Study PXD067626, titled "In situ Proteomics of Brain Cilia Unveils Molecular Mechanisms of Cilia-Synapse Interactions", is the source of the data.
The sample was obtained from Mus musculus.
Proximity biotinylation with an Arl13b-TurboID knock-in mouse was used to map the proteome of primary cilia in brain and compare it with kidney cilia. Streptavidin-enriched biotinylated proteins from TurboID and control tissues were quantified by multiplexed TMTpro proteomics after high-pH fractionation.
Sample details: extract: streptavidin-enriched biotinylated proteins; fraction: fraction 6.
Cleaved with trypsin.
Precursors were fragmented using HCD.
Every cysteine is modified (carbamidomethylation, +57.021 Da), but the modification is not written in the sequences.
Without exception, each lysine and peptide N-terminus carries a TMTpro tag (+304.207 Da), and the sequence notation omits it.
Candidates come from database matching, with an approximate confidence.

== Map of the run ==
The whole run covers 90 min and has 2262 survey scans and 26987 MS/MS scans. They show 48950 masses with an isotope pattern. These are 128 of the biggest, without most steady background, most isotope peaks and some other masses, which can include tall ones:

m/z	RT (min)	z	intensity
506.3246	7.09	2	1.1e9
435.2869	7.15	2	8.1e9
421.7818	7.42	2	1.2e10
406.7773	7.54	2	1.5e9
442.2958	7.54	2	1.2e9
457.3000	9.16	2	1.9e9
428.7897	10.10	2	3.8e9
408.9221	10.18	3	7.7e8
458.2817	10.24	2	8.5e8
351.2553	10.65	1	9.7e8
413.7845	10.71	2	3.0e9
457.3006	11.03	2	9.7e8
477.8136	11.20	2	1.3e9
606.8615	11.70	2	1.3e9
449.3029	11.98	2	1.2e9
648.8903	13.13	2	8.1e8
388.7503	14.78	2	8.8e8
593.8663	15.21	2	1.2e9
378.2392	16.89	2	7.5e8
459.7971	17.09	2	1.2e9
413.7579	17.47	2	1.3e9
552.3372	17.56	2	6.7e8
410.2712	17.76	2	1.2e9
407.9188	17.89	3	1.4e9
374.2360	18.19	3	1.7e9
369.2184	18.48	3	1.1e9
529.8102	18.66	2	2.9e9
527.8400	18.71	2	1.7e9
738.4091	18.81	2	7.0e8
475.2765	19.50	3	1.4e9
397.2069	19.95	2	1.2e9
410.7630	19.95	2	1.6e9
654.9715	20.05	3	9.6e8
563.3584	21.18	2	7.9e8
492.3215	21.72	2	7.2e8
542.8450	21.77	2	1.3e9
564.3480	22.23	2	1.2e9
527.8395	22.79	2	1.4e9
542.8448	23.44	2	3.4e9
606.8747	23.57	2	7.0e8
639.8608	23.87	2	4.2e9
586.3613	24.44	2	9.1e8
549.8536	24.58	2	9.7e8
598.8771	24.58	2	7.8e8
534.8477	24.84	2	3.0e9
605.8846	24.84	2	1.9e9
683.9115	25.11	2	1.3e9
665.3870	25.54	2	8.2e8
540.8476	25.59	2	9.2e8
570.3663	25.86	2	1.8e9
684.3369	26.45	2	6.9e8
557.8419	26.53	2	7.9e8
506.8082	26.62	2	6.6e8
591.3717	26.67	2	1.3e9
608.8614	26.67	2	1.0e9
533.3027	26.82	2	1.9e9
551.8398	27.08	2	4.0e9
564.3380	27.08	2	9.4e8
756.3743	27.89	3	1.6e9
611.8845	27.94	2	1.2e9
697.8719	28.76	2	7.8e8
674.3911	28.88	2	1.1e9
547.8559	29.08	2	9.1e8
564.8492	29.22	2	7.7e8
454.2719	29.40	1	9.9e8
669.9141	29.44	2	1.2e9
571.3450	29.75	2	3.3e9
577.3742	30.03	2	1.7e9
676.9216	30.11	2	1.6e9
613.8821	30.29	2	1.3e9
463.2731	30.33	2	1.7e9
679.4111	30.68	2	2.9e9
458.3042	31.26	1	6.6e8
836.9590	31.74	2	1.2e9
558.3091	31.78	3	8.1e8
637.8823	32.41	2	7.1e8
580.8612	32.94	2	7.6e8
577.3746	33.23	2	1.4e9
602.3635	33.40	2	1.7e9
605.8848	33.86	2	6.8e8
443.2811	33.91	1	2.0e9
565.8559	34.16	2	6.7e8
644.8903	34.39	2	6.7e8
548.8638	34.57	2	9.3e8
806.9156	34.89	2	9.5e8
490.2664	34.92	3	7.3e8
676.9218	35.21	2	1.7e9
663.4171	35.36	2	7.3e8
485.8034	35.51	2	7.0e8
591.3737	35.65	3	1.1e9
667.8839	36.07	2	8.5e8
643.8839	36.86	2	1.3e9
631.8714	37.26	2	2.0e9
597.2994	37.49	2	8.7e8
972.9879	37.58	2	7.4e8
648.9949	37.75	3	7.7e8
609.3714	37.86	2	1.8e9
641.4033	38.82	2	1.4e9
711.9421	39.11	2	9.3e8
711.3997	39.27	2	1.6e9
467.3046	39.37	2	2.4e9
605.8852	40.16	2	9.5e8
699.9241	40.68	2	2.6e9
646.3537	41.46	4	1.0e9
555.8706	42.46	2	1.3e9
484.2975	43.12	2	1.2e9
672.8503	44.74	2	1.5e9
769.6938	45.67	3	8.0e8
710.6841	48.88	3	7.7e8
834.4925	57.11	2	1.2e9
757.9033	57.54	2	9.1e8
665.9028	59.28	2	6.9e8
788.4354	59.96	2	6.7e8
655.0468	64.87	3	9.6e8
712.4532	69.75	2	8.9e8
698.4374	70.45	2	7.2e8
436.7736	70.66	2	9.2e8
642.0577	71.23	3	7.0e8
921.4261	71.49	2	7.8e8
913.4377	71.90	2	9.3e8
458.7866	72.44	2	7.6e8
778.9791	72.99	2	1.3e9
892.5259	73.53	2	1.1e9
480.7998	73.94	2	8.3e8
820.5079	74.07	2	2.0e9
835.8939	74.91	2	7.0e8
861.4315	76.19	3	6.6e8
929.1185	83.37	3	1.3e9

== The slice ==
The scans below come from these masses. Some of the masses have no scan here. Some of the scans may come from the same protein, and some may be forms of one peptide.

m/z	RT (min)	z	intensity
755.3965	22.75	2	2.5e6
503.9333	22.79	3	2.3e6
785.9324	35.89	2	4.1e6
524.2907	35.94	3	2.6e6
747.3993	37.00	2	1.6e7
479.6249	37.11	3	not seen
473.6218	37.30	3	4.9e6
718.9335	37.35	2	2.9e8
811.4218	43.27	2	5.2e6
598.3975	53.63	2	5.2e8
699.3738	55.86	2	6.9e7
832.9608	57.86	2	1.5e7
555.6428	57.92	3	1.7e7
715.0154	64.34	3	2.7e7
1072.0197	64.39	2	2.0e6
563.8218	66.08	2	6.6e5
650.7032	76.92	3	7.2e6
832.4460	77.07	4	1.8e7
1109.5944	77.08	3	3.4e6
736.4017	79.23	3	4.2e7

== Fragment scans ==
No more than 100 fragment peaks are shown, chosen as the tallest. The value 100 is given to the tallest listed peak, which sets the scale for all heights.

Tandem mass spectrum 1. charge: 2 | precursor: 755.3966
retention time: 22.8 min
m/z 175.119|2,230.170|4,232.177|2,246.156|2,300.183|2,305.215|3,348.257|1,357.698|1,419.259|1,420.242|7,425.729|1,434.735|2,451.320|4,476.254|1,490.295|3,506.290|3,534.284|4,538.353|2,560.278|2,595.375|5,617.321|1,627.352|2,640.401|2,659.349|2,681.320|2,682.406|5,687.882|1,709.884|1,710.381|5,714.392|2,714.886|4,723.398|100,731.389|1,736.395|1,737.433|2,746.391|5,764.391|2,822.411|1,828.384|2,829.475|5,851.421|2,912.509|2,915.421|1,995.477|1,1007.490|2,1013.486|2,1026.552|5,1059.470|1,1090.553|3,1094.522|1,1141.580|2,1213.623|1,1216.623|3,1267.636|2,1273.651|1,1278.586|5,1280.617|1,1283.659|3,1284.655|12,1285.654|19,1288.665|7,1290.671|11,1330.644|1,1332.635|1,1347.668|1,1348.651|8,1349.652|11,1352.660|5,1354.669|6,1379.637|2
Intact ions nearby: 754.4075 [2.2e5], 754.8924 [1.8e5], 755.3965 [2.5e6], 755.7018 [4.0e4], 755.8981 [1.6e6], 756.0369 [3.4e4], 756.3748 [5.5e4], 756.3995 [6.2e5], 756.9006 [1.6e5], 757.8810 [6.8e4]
Peak labels:
  305.215 tag ion
  420.242 b1
  451.320 y1
  506.290 a2
  534.284 b2
  538.353 y2
  595.375 y3
  617.321 b3-CH4SO
  681.320 b3
  682.406 y4
  723.398 precursor-CH4SO^2
  746.391 precursor-H2O^2
  764.391 b4-CH4SO
  828.384 b4
  829.475 y5
  851.421 b5-CH4SO
  912.509 y6-CH4SO
  915.421 b5
  995.477 b7-CH4SO
  1026.552 y7-CH4SO
  1059.470 b7
  1090.553 y7
Rank 1: DNM[Oxidation]FSGSK (confidence 99%)
Protein: Glucose-6-phosphate isomerase (Gpi, P06745)

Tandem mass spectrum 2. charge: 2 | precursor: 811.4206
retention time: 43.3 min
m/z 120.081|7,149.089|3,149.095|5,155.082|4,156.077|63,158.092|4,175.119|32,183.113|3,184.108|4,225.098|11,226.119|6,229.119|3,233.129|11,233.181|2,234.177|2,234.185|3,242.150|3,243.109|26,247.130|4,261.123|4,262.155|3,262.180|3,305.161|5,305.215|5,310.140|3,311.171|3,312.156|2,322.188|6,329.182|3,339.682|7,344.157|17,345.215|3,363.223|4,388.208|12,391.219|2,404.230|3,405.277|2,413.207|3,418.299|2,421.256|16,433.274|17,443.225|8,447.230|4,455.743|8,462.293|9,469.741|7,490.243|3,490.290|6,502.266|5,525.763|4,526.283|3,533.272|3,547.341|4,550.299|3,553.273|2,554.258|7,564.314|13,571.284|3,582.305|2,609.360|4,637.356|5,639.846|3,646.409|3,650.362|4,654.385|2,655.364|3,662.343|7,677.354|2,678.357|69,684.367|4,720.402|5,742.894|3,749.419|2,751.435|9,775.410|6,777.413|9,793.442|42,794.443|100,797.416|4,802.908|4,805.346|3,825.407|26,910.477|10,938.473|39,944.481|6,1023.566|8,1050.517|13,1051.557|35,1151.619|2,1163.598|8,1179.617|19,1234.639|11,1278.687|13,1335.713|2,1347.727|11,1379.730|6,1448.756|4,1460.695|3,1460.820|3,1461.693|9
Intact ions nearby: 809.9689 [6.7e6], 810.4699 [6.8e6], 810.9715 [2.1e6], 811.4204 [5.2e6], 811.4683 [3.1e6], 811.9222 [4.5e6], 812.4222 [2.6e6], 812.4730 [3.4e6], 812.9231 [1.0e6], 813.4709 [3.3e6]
Peak labels:
  156.077 y1
  225.098 y2-H2O
  233.129 int(PY-CO)
  242.150 int(IQ)
  243.109 y2
  261.123 int(PY)
  305.215 tag ion
  311.171 int(QVT-H2O)
  329.182 int(QVT)
  344.157 y3
  405.277 a1
  433.274 b1
  443.225 y4
  502.266 int(PYIQ)
  553.273 y5-H2O
  554.258 y5-NH3
  564.314 b2
  571.284 y5
  650.362 a3
  678.357 b3
  684.367 y6
  775.410 b4
  802.908 precursor-NH3^2
  910.477 a5
  938.473 b5
  944.481 y8
  1023.566 a6
  1051.557 b6
  1151.619 a7
  1179.617 b7
  1278.687 b8
  1379.730 b9
  1448.756 b10-H2O
Rank 1: QMNPYIQVTSH (confidence 99%)
Protein: Ubiquitin-like modifier-activating enzyme 1 (Uba1, Q02053)

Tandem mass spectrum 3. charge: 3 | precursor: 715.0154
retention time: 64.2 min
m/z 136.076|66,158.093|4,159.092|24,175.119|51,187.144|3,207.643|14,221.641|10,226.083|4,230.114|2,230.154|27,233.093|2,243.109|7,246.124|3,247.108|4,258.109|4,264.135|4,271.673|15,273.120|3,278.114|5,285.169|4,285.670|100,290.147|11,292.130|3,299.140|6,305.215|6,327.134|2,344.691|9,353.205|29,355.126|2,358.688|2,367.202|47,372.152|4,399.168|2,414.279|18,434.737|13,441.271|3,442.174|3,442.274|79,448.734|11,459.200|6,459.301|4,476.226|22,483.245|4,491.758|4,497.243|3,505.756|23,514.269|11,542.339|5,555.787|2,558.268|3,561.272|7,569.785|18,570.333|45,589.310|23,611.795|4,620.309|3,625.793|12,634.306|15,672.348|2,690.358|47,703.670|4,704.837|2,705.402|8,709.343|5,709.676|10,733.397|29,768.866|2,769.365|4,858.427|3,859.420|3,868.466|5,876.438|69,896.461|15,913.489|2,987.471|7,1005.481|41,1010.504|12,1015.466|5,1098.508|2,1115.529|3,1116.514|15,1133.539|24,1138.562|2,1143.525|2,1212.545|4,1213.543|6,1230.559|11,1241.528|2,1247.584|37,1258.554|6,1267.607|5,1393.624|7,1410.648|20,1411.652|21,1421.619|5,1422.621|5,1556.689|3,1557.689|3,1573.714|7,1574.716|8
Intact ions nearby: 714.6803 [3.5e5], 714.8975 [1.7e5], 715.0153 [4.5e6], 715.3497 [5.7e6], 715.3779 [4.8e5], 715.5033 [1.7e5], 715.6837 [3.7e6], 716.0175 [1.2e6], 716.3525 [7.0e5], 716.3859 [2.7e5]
Peak labels:
  136.076 Imm-Y
  158.093 y1-NH3
  159.092 Imm-W
  175.119 y1
  221.641 b1^2
  230.114 int(QE-CO)
  243.109 int(NQ)
  258.109 int(QE)
  264.135 int(QY-CO)
  273.120 y2-NH3
  278.114 int(YN)
  285.670 b2^2
  290.147 y2
  292.130 int(QY)
  299.140 int(YY-CO)
  305.215 tag ion
  327.134 int(YY)
  358.688 b3-NH3^2
  367.202 b3^2
  372.152 int(NQE)
  414.279 a1
  442.274 b1
  448.734 b4^2
  459.200 y3-NH3
  476.226 y3
  497.243 b5-NH3^2
  505.756 b5^2
  542.339 a2
  558.268 y8-H2O^2
  561.272 b6-NH3^2
  569.785 b6^2
  570.333 b2
  589.310 y4
  625.793 b7-NH3^2
  634.306 b7^2
  672.348 y5-H2O
  690.358 y5
  705.402 a3
  709.343 precursor-NH3^3
  709.676 precursor-NH3^3 isotope
  733.397 b3
  768.866 b9-H2O^2
  769.365 b9-H2O^2 isotope
  858.427 y6-H2O
  859.420 y6-NH3
  868.466 a4
  876.438 y6
  896.461 b4
  987.471 y7-H2O
  1005.481 y7
  1010.504 b5
  1115.529 y8-H2O
  1116.514 y8-NH3
  1133.539 y8
  1138.562 b6
  1230.559 y9-NH3
  1247.584 y9
  1267.607 b7
  1393.624 y10-NH3
  1410.648 y10
  1411.652 y10 isotope
  1556.689 y11-NH3
  1557.689 y11-NH3 isotope
  1573.714 y11
  1574.716 y11 isotope
Rank 1: HQYYNQEWTLWDR (confidence 99%)
Protein: Ubiquitin-like modifier-activating enzyme 1 (Uba1, Q02053)

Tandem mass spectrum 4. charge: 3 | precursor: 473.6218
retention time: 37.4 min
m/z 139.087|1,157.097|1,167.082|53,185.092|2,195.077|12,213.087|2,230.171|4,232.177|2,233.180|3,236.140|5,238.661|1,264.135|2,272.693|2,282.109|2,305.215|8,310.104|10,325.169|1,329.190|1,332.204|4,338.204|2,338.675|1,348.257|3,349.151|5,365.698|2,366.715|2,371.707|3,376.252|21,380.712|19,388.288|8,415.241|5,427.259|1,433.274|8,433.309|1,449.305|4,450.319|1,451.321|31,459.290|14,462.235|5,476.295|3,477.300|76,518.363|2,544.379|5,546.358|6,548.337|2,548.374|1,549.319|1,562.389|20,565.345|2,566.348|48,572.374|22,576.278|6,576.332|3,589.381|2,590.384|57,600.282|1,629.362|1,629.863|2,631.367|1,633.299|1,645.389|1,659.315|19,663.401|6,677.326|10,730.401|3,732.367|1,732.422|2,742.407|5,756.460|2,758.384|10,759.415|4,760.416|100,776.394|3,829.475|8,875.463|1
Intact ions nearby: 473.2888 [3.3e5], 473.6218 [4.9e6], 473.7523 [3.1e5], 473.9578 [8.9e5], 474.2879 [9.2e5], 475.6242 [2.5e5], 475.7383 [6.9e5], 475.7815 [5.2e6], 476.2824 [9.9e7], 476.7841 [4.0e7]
Peak labels:
  139.087 int(PS[Dehydrated]-CO)
  167.082 int(PS[Dehydrated])
  185.092 int(PD-CO)
  213.087 int(PD)
  264.135 int(PS[Dehydrated]P)
  282.109 int(S[Dehydrated]PD)
  305.215 tag ion
  332.204 y3^2
  348.257 a1
  366.715 y4^2
  376.252 b1
  415.241 y5^2
  433.309 y1-H2O
  449.305 a2
  451.321 y1
  459.290 b2-H2O
  477.300 b2
  548.337 y2-H2O
  549.319 y2-NH3
  562.389 a3
  566.348 y2
  572.374 b3-H2O
  590.384 b3
  645.389 y3-H2O
  663.401 y3
  732.422 y4
  756.460 b5
  829.475 y5
Rank 1: ATLPS[Dehydrated]PDK (confidence 90%)
Protein: Ubiquitin-like modifier-activating enzyme 1 (Uba1, Q02053)

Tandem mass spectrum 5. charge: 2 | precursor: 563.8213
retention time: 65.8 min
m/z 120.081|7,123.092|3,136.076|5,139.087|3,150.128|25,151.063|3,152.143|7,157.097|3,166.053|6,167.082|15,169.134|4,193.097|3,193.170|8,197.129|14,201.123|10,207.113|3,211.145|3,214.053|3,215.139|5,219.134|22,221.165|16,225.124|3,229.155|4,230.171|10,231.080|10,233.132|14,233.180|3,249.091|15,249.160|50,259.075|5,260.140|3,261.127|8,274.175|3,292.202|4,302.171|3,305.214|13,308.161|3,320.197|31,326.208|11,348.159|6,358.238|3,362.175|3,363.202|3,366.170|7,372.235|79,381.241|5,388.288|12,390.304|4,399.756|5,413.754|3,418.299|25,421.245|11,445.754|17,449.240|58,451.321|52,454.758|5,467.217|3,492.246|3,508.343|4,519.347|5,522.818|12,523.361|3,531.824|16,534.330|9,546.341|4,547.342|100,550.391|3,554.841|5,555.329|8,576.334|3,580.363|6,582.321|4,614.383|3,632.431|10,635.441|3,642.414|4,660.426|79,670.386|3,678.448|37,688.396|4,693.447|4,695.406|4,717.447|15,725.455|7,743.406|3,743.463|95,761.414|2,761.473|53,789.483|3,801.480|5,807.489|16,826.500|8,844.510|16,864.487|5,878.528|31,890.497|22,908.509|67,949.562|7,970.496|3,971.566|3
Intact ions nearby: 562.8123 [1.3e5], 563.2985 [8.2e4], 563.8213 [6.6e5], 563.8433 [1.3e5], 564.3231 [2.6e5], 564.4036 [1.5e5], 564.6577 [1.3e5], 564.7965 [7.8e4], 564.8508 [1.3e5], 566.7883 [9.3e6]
Peak labels:
  201.123 y2-H2O
  219.134 y2
  302.171 y3-CH4SO
  305.214 tag ion
  348.159 y3-H2O
  362.175 int(ITM[Oxidation])
  366.170 y3
  390.304 a1
  418.299 b1
  467.217 y4
  519.347 a2
  531.824 precursor-CH4SO^2
  547.342 b2
  632.431 a3
  642.414 b3-H2O
  660.426 b3
  743.463 b4-H2O
  761.473 b4
  844.510 b5-CH4SO
  890.497 b5-H2O
  908.509 b5
Rank 1: LEITM[Oxidation]LS (confidence 98%)
Protein: Ubiquitin-like modifier-activating enzyme 1 (Uba1, Q02053)

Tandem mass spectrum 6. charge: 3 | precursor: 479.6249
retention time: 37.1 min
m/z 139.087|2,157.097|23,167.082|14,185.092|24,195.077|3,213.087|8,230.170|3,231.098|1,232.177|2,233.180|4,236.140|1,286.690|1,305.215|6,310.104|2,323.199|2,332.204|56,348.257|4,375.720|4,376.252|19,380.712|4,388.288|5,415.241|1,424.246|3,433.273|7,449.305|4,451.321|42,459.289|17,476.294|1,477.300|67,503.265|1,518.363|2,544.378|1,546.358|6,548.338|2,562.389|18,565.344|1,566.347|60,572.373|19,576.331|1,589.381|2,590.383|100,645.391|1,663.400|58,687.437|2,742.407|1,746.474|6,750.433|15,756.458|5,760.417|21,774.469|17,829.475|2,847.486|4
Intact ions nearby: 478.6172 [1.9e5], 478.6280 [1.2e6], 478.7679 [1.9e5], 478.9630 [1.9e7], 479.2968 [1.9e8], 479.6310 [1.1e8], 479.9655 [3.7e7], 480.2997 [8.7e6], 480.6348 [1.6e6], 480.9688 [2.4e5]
Compared with scan 4, the neutral mass is about 18.01 Da heavier. Shared peaks include scan 4's b1, b2, b3, y1, y2, y3 and y3^2. Shifted by that mass, divided by the ion's charge: that scan's b5 to 774.469, y4 to 750.433, y4^2 to 375.720, y5 to 847.486, y5^2 to 424.246.
Peak labels:
  157.097 int(PS-CO)
  167.082 int(PS-H2O)
  185.092 int(PS)
  213.087 int(PD)
  305.215 tag ion
  323.199 y3-H2O^2
  332.204 y3^2
  348.257 a1
  375.720 y4^2
  376.252 b1
  415.241 y5-H2O^2
  424.246 y5^2
  449.305 a2
  451.321 y1
  459.289 b2-H2O
  477.300 b2
  548.338 y2-H2O
  562.389 a3
  566.347 y2
  572.373 b3-H2O
  590.383 b3
  645.391 y3-H2O
  663.400 y3
  687.437 b4
  746.474 a5
  750.433 y4
  756.458 b5-H2O
  774.469 b5
  829.475 y5-H2O
  847.486 y5
Rank 1: ATLPSPDK (confidence 99%)
Protein: Ubiquitin-like modifier-activating enzyme 1 (Uba1, Q02053)

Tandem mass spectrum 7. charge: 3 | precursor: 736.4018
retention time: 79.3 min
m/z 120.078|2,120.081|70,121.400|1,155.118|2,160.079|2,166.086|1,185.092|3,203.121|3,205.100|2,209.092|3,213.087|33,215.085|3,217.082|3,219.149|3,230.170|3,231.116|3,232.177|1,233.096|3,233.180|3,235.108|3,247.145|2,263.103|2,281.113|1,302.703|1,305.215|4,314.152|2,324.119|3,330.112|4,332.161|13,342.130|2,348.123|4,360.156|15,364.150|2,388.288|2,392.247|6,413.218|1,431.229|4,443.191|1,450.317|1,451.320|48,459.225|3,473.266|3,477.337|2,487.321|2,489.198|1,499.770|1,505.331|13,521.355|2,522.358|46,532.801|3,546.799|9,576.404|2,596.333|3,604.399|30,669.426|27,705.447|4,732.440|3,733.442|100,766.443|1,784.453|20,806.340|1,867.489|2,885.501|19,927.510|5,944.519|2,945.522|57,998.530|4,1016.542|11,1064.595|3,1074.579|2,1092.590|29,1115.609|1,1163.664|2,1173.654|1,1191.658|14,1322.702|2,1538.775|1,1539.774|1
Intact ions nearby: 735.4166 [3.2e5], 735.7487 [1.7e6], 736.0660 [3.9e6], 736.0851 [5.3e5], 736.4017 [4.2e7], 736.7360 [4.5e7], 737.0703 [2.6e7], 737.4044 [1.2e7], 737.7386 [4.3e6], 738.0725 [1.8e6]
Peak labels:
  120.081 Imm-F
  185.092 int(PD-CO)
  203.121 int(VM-CO)
  205.100 int(MT-CO)
  213.087 int(PD)
  215.085 int(MT-H2O)
  217.082 int(TD)
  219.149 int(FV-CO)
  231.116 int(VM)
  233.096 int(MT)
  235.108 int(DF-CO)
  247.145 int(FV)
  263.103 int(DF)
  305.215 tag ion
  324.119 int(EPD-H2O)
  330.112 int(MTD-H2O)
  342.130 int(EPD)
  348.123 int(MTD)
  360.156 int(PDF)
  364.150 int(TDF)
  392.247 b1
  451.320 y1
  459.225 int(PDFV)
  477.337 a2
  487.321 b2-H2O
  489.198 int(EPDF)
  499.770 y6-H2O^2
  505.331 b2
  522.358 y2
  576.404 a3
  604.399 b3
  669.426 y3
  705.447 a4
  733.442 b4
  766.443 y4-H2O
  784.453 y4
  867.489 y5-H2O
  885.501 y5
  927.510 b6-H2O
  945.522 b6
  998.530 y6-H2O
  1016.542 y6
  1064.595 a7
  1074.579 b7-H2O
  1092.590 b7
  1115.609 y7
  1163.664 a8
  1173.654 b8-H2O
  1191.658 b8
  1322.702 b9
  1538.775 b11
  1539.774 b11 isotope
Rank 1: SLVEPDFVMTDFAK (confidence 99%)
Protein: Ubiquitin-like modifier-activating enzyme 1 (Uba1, Q02053)

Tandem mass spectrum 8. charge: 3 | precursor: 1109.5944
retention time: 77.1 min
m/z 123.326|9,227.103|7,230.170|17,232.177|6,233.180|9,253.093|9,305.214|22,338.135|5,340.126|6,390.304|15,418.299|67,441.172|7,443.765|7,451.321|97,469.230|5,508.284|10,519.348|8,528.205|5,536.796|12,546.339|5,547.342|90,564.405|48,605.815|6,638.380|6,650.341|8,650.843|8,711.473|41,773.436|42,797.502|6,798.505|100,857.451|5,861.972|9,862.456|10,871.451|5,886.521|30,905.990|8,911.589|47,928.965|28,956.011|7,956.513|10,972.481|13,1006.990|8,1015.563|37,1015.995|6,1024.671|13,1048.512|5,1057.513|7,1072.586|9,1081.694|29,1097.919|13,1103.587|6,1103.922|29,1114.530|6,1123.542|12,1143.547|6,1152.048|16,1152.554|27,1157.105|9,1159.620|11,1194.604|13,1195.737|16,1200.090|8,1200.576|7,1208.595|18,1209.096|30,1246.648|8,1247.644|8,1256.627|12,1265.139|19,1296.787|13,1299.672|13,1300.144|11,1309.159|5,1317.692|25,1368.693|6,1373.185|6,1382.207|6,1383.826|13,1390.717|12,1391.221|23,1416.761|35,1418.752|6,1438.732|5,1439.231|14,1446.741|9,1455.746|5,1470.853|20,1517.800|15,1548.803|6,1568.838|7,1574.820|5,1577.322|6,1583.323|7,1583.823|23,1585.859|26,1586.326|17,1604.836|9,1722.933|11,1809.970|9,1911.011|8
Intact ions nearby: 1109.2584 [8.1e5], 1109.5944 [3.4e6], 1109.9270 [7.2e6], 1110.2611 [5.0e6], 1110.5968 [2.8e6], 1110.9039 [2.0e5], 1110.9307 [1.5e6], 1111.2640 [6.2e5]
Peak labels:
  227.103 int(EP)
  253.093 int(HD)
  305.214 tag ion
  340.126 int(SHD)
  390.304 a1
  418.299 b1
  441.172 int(TSHD)
  451.321 y1
  469.230 int(EPEL)
  519.348 a2
  547.342 b2
  564.405 y2
  711.473 y3
  773.436 b4
  798.505 y4
  861.972 y13^2
  871.451 b14^2
  886.521 b5
  911.589 y5
  928.965 b15^2
  956.011 y15^2
  956.513 y15^2 isotope
  972.481 b16^2
  1006.990 b17-H2O^2
  1015.563 b6
  1015.995 b17^2
  1024.671 y6
  1057.513 b18-H2O^2
  1072.586 b7
  1081.694 y7
  1103.587 precursor-H2O^3
  1103.922 precursor-NH3^3
  1114.530 b19-H2O^2
  1123.542 b19^2
  1143.547 b20-NH3^2
  1152.048 b20^2
  1152.554 b20^2 isotope
  1159.620 b8
  1195.737 y8
  1200.090 b21-NH3^2
  1208.595 b21^2
  1209.096 b21^2 isotope
  1246.648 b9
  1247.644 b9 isotope
  1256.627 b22-NH3^2
  1265.139 b22^2
  1296.787 y9
  1299.672 b10-H2O
  1300.144 b23-NH3^2
  1317.692 b10
  1373.185 b24-H2O^2
  1383.826 y10
  1390.717 y24^2
  1391.221 y24^2 isotope
  1416.761 b11
  1438.732 b25^2
  1439.231 b25^2 isotope
  1470.853 y11
  1517.800 b12
  1568.838 y12-NH3
  1604.836 b13
  1722.933 y13
  1809.970 y14
  1911.011 y15
Rank 1: IEPELEGSSAVTSHDSSTNGLISFIK (confidence 99%)
Protein: Glucose-6-phosphate isomerase (Gpi, P06745)

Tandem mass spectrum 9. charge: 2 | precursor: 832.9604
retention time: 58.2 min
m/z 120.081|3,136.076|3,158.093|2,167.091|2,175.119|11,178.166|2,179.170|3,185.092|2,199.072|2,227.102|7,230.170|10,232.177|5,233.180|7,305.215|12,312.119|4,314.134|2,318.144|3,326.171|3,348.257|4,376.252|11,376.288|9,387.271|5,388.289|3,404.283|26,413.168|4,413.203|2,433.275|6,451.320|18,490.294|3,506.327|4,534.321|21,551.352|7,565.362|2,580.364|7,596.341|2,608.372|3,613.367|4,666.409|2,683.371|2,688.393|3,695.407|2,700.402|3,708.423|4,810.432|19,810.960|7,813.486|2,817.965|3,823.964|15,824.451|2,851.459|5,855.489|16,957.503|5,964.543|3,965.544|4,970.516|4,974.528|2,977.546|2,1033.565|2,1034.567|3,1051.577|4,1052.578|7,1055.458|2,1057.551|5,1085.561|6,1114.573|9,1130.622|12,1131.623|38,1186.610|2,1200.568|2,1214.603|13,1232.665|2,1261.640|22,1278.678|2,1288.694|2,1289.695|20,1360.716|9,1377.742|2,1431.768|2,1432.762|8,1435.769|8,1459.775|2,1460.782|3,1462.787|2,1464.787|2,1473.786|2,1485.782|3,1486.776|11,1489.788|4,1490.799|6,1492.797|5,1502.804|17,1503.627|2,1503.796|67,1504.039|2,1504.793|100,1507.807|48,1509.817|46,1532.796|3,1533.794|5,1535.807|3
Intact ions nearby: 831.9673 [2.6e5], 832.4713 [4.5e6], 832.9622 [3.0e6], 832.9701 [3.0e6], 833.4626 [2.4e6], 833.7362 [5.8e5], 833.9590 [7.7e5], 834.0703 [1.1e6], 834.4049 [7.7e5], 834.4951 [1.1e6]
Peak labels:
  120.081 Imm-F
  305.215 tag ion
  376.288 a1
  404.283 b1
  451.320 y1
  551.352 b2
  580.364 y2
  608.372 b3
  695.407 b4
  708.423 y3
  810.432 b5
  823.964 precursor-H2O^2
  824.451 precursor-NH3^2
  855.489 y4
  957.503 b6
  970.516 y5
  1057.551 y6
  1085.561 b7
  1114.573 y7
  1186.610 a8
  1214.603 b8
  1261.640 y8
Rank 1: VFGSDFQEK (confidence 99%)
Protein: Ubiquitin-like modifier-activating enzyme 1 (Uba1, Q02053)

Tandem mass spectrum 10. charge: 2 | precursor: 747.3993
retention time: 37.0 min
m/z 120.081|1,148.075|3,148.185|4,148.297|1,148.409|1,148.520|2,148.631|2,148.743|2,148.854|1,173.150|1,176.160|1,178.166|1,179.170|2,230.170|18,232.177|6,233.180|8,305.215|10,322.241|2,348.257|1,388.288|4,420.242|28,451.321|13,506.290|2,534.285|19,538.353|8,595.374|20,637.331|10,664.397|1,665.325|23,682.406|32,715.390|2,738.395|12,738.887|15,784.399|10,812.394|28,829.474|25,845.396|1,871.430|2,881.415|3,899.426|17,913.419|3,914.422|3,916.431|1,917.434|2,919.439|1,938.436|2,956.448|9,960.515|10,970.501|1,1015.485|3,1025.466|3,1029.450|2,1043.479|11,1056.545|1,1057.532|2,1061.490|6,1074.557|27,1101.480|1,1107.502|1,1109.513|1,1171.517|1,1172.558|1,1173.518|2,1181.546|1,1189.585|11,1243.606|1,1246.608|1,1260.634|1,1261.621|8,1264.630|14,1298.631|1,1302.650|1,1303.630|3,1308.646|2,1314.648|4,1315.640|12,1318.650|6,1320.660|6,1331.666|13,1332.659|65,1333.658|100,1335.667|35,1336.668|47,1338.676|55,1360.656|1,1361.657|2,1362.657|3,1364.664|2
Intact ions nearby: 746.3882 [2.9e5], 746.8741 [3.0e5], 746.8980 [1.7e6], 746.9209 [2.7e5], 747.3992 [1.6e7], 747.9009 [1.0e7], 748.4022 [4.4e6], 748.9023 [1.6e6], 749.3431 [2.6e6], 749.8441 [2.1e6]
Against scan 1, this peptide measures about 15.99 Da lighter. The peaks in common include scan 1's b1, b2, y1, y2, y3, y4 and y5. Moved by the same mass: that scan's b3 to 665.325, b4 to 812.394, b5 to 899.426, b7 to 1043.479, y7 to 1074.557.
Peak labels:
  120.081 Imm-F
  305.215 tag ion
  420.242 b1
  451.321 y1
  506.290 a2
  534.285 b2
  538.353 y2
  595.374 y3
  637.331 a3
  664.397 y4-H2O
  665.325 b3
  682.406 y4
  738.395 precursor-H2O^2
  738.887 precursor-NH3^2
  784.399 a4
  812.394 b4
  829.474 y5
  871.430 a5
  881.415 b5-H2O
  899.426 b5
  938.436 b6-H2O
  956.448 b6
  960.515 y6
  1015.485 a7
  1025.466 b7-H2O
  1043.479 b7
  1056.545 y7-H2O
  1057.532 y7-NH3
  1074.557 y7
Rank 1: DNMFSGSK (confidence 99%)
Protein: Glucose-6-phosphate isomerase (Gpi, P06745)

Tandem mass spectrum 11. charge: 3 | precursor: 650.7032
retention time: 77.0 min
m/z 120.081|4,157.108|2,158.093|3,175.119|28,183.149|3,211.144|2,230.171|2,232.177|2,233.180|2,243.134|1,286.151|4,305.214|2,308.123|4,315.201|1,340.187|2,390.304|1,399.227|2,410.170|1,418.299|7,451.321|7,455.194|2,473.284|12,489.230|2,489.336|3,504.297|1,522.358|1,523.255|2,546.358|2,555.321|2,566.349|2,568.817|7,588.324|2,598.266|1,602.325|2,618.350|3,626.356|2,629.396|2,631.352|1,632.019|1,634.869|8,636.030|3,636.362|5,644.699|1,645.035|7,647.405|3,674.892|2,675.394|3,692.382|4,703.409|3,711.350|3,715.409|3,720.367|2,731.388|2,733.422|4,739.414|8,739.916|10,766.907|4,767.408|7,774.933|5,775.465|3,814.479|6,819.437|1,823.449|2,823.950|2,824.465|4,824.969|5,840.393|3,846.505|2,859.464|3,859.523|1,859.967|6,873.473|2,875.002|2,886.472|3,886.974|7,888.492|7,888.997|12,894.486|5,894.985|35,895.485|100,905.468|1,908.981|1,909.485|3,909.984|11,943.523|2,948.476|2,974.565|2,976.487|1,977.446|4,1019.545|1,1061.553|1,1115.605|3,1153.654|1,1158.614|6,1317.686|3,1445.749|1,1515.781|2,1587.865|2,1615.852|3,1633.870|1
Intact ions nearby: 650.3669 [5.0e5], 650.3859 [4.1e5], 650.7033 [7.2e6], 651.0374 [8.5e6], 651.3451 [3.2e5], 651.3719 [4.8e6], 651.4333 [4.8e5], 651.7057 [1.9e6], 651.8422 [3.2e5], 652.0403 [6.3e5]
Peak labels: no ion series assigned
Rank 1: no reliable match

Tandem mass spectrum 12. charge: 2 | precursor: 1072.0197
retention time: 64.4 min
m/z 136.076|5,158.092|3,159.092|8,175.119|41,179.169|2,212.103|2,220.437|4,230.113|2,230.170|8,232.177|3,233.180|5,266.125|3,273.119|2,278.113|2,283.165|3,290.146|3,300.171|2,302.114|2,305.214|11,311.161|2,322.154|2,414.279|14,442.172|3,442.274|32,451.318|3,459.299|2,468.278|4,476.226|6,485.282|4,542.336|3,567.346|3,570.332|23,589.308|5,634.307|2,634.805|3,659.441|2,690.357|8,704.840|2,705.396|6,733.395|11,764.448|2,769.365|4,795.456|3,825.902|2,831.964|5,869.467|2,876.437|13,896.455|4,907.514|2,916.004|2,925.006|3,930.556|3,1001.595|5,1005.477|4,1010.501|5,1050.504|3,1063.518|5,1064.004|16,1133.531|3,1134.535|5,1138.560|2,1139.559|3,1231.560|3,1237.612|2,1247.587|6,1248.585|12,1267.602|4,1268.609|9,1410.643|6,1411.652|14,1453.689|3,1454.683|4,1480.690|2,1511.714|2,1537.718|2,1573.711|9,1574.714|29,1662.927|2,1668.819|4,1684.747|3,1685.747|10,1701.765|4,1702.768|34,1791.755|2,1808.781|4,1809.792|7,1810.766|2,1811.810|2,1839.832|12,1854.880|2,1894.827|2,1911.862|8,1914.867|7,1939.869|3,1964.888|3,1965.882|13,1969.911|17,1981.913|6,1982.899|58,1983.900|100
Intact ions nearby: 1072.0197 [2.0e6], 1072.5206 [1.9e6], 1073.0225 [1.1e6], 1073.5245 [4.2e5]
Same neutral mass as scan 3, in a different charge state and at about the same time. Recurring here: scan 3's y4, y5, y6, y7, y8, y9, y10 and y11.
Peak labels:
  136.076 Imm-Y
  158.092 y1-NH3
  159.092 Imm-W
  175.119 y1
  273.119 y2-NH3
  290.146 y2
  305.214 tag ion
  414.279 a1
  442.274 b1
  476.226 y3
  542.336 a2
  570.332 b2
  589.308 y4
  634.307 b7^2
  690.357 y5
  705.396 a3
  733.395 b3
  825.902 b10-NH3^2
  876.437 y6
  896.455 b4
  1005.477 y7
  1010.501 b5
  1133.531 y8
  1138.560 b6
  1139.559 b6 isotope
  1247.587 y9
  1267.602 b7
  1410.643 y10
  1453.689 b8
  1454.683 b8 isotope
  1573.711 y11
  1684.747 y12-NH3
  1701.765 y12
Rank 1: HQYYNQEWTLWDR (confidence 99%)
Protein: Ubiquitin-like modifier-activating enzyme 1 (Uba1, Q02053)

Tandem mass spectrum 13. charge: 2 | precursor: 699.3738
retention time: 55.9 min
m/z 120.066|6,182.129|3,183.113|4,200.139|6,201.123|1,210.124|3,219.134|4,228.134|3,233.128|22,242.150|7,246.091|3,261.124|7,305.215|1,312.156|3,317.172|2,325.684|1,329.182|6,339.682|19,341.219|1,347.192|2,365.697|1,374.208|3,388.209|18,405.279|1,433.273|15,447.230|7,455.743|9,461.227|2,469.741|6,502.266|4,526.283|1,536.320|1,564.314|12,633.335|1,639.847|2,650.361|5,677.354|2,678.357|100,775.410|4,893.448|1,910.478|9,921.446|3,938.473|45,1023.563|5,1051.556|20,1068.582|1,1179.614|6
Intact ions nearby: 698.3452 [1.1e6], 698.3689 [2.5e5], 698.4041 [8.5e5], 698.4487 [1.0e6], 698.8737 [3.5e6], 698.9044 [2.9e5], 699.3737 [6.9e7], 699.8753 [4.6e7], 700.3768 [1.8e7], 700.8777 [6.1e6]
Against scan 2, this peptide measures about 224.09 Da lighter. The peaks in common include scan 2's b1, b2, b3, b4, b5, b6 and b7. Moved by the same mass: scan 2's y3 to 120.066 (y1 here), y4 to 219.134 (y2 here), y5 to 347.192 (y3 here).
Peak labels:
  120.066 y1
  200.139 int(QV-CO)
  201.123 y2-H2O
  219.134 y2
  228.134 int(QV)
  233.128 int(PY-CO)
  242.150 int(IQ)
  246.091 int(MN)
  261.124 int(PY)
  305.215 tag ion
  329.182 y3-H2O
  341.219 int(IQV)
  347.192 y3
  374.208 int(PYI)
  405.279 a1
  433.273 b1
  502.266 int(PYIQ)
  536.320 a2
  564.314 b2
  650.361 a3
  678.357 b3
  775.410 b4
  910.478 a5
  921.446 b5-NH3
  938.473 b5
  1023.563 a6
  1051.556 b6
  1179.614 b7
Rank 1: QMNPYIQVT (confidence 99%)
Protein: Ubiquitin-like modifier-activating enzyme 1 (Uba1, Q02053)

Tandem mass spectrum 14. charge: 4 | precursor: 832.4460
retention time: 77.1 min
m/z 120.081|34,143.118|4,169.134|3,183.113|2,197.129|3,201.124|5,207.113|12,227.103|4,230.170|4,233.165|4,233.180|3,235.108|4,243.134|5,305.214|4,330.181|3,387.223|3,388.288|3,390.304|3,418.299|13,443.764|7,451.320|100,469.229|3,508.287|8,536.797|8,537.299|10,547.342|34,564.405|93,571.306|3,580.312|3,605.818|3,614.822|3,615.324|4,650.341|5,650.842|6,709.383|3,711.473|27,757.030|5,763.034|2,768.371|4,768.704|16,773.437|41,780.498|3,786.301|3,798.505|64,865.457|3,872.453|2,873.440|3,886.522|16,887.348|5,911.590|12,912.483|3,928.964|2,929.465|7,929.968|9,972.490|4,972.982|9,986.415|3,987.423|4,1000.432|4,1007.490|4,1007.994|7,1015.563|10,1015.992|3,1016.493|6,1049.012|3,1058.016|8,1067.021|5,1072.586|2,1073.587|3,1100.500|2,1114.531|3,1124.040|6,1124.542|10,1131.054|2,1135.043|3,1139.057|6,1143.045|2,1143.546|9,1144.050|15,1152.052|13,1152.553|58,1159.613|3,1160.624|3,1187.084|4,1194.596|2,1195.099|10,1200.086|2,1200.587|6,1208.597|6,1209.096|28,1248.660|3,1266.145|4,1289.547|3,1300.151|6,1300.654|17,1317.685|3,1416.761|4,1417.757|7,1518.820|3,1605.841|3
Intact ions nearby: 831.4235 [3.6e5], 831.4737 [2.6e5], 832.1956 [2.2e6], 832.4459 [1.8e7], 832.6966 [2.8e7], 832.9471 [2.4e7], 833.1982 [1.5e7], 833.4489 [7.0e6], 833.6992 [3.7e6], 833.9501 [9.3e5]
The same neutral mass as scan 8, at another charge and at about the same time. Shared peaks include that scan's b17^2, b20^2, b21^2, y1, y2, y3, y4 and y5.
Peak labels:
  120.081 Imm-F
  183.113 int(VT-H2O)
  201.124 int(VT)
  207.113 int(SF-CO)
  227.103 int(EP)
  235.108 int(SF)
  243.134 int(EL)
  305.214 tag ion
  390.304 a1
  418.299 b1
  451.320 y1
  469.229 int(EPEL)
  547.342 b2
  564.405 y2
  711.473 y3
  773.437 b4
  780.498 y4-H2O
  798.505 y4
  886.522 b5
  911.590 y5
  928.964 b15^2
  1015.563 b6
  1015.992 b17^2
  1072.586 b7
  1073.587 b7 isotope
  1114.531 b19-H2O^2
  1143.045 b20-H2O^2
  1143.546 b20-NH3^2
  1144.050 b20-NH3^2 isotope
  1152.052 b20^2
  1159.613 b8
  1160.624 b8 isotope
  1200.086 b21-NH3^2
  1200.587 b21-NH3^2 isotope
  1208.597 b21^2
  1300.151 b23-NH3^2
  1300.654 b23-NH3^2 isotope
  1317.685 b10
  1416.761 b11
  1417.757 b11 isotope
Rank 1: IEPELEGSSAVTSHDSSTNGLISFIK (confidence 99%)
Protein: Glucose-6-phosphate isomerase (Gpi, P06745)

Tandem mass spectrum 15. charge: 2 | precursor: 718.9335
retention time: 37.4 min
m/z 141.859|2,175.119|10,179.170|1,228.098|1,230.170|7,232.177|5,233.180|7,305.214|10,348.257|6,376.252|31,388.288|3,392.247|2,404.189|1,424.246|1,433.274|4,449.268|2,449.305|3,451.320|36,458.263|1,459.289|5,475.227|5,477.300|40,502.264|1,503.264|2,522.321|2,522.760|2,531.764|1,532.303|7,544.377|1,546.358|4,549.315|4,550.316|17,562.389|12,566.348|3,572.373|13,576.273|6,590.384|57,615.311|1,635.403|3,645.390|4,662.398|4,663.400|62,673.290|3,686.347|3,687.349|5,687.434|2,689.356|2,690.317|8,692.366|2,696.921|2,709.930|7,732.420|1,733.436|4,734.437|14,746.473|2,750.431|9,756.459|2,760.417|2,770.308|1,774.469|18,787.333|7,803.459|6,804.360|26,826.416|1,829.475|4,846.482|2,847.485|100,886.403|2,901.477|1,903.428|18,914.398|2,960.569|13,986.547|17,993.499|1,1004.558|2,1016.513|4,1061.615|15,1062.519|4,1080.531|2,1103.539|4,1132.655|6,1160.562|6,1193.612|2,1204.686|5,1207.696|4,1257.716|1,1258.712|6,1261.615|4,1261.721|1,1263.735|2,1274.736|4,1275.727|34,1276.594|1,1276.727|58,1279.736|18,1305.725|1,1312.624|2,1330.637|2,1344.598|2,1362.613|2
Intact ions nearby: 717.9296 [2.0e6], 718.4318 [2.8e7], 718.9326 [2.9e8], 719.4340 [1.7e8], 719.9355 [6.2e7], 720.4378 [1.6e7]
The same neutral mass as scan 6, in a different charge state and at about the same time. Recurring here: scan 6's b4, b5, y1, y2, y3, y4, y5 and y5^2.
Peak labels:
  305.214 tag ion
  348.257 a1
  376.252 b1
  424.246 y5^2
  449.305 a2
  451.320 y1
  459.289 b2-H2O
  477.300 b2
  549.315 y2-NH3
  562.389 a3
  566.348 y2
  572.373 b3-H2O
  590.384 b3
  645.390 y3-H2O
  663.400 y3
  687.434 b4
  709.930 precursor-H2O^2
  732.420 y4-H2O
  746.473 a5
  750.431 y4
  756.459 b5-H2O
  774.469 b5
  829.475 y5-H2O
  847.485 y5
  960.569 y6
  986.547 b7
  1061.615 y7
Rank 1: ATLPSPDK (confidence 99%)
Protein: Ubiquitin-like modifier-activating enzyme 1 (Uba1, Q02053)

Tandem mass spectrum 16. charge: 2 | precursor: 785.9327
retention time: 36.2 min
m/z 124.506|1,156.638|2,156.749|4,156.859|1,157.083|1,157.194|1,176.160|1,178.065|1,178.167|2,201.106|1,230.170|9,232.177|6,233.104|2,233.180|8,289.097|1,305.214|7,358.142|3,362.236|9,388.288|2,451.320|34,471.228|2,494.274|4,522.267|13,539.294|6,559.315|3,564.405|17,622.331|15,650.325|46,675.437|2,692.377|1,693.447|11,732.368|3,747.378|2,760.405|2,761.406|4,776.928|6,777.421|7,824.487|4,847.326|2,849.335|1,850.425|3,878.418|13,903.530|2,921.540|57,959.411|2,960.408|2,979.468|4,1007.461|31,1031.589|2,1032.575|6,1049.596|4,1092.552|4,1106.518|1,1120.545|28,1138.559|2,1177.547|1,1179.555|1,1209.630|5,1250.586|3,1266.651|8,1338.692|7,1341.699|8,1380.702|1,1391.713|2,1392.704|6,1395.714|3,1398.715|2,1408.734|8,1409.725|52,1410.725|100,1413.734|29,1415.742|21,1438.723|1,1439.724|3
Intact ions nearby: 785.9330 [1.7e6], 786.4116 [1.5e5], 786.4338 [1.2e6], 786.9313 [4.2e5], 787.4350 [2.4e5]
Peak labels:
  289.097 int(CQ)
  305.214 tag ion
  358.142 int(PME)
  362.236 b1
  451.320 y1
  471.228 int(PMEI)
  494.274 a2
  522.267 b2
  564.405 y2
  622.331 a3
  650.325 b3
  675.437 y3-H2O
  693.447 y3
  747.378 b4
  776.928 precursor-H2O^2
  777.421 precursor-NH3^2
  824.487 y4
  850.425 a5
  878.418 b5
  903.530 y5-H2O
  921.540 y5
  979.468 a6
  1007.461 b6
  1031.589 y6-H2O
  1032.575 y6-NH3
  1049.596 y6
  1092.552 a7
  1120.545 b7
  1209.630 y7
Rank 1: GCQPMEIK (confidence 99%)
Protein: Ubiquitin-like modifier-activating enzyme 1 (Uba1, Q02053)

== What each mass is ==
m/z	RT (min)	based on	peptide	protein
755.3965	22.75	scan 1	DNM[Oxidation]FSGSK	Gpi
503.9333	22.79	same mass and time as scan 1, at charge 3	DNM[Oxidation]FSGSK	Gpi
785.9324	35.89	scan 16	GCQPMEIK	Uba1
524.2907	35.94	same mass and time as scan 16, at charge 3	GCQPMEIK	Uba1
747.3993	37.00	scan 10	DNMFSGSK	Gpi
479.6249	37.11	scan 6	ATLPSPDK	Uba1
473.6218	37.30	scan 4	ATLPS[Dehydrated]PDK	Uba1
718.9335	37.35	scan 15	ATLPSPDK	Uba1
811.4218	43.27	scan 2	QMNPYIQVTSH	Uba1
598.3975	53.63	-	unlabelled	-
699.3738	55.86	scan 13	QMNPYIQVT	Uba1
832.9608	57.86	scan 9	VFGSDFQEK	Uba1
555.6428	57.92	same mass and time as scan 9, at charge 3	VFGSDFQEK	Uba1
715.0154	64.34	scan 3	HQYYNQEWTLWDR	Uba1
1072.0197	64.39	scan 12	HQYYNQEWTLWDR	Uba1
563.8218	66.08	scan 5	LEITM[Oxidation]LS	Uba1
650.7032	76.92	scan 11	unlabelled	-
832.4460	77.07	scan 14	IEPELEGSSAVTSHDSSTNGLISFIK	Gpi
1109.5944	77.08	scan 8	IEPELEGSSAVTSHDSSTNGLISFIK	Gpi
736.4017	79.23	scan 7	SLVEPDFVMTDFAK	Uba1

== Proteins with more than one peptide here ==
- Scans 1, 8, 10 and 14: 2 peptides of Glucose-6-phosphate isomerase (Gpi, P06745). These scans cover residues 82-89 and 525-550 of its 558 residues.
- Scans 2, 3, 4, 5, 6, 7, 9, 12, 13, 15 and 16: 8 peptides of Ubiquitin-like modifier-activating enzyme 1 (Uba1, Q02053). These scans cover residues 261-268, 309-322, 457-465, 538-548, 831-838, 945-957 and 985-991 of its 1058 residues.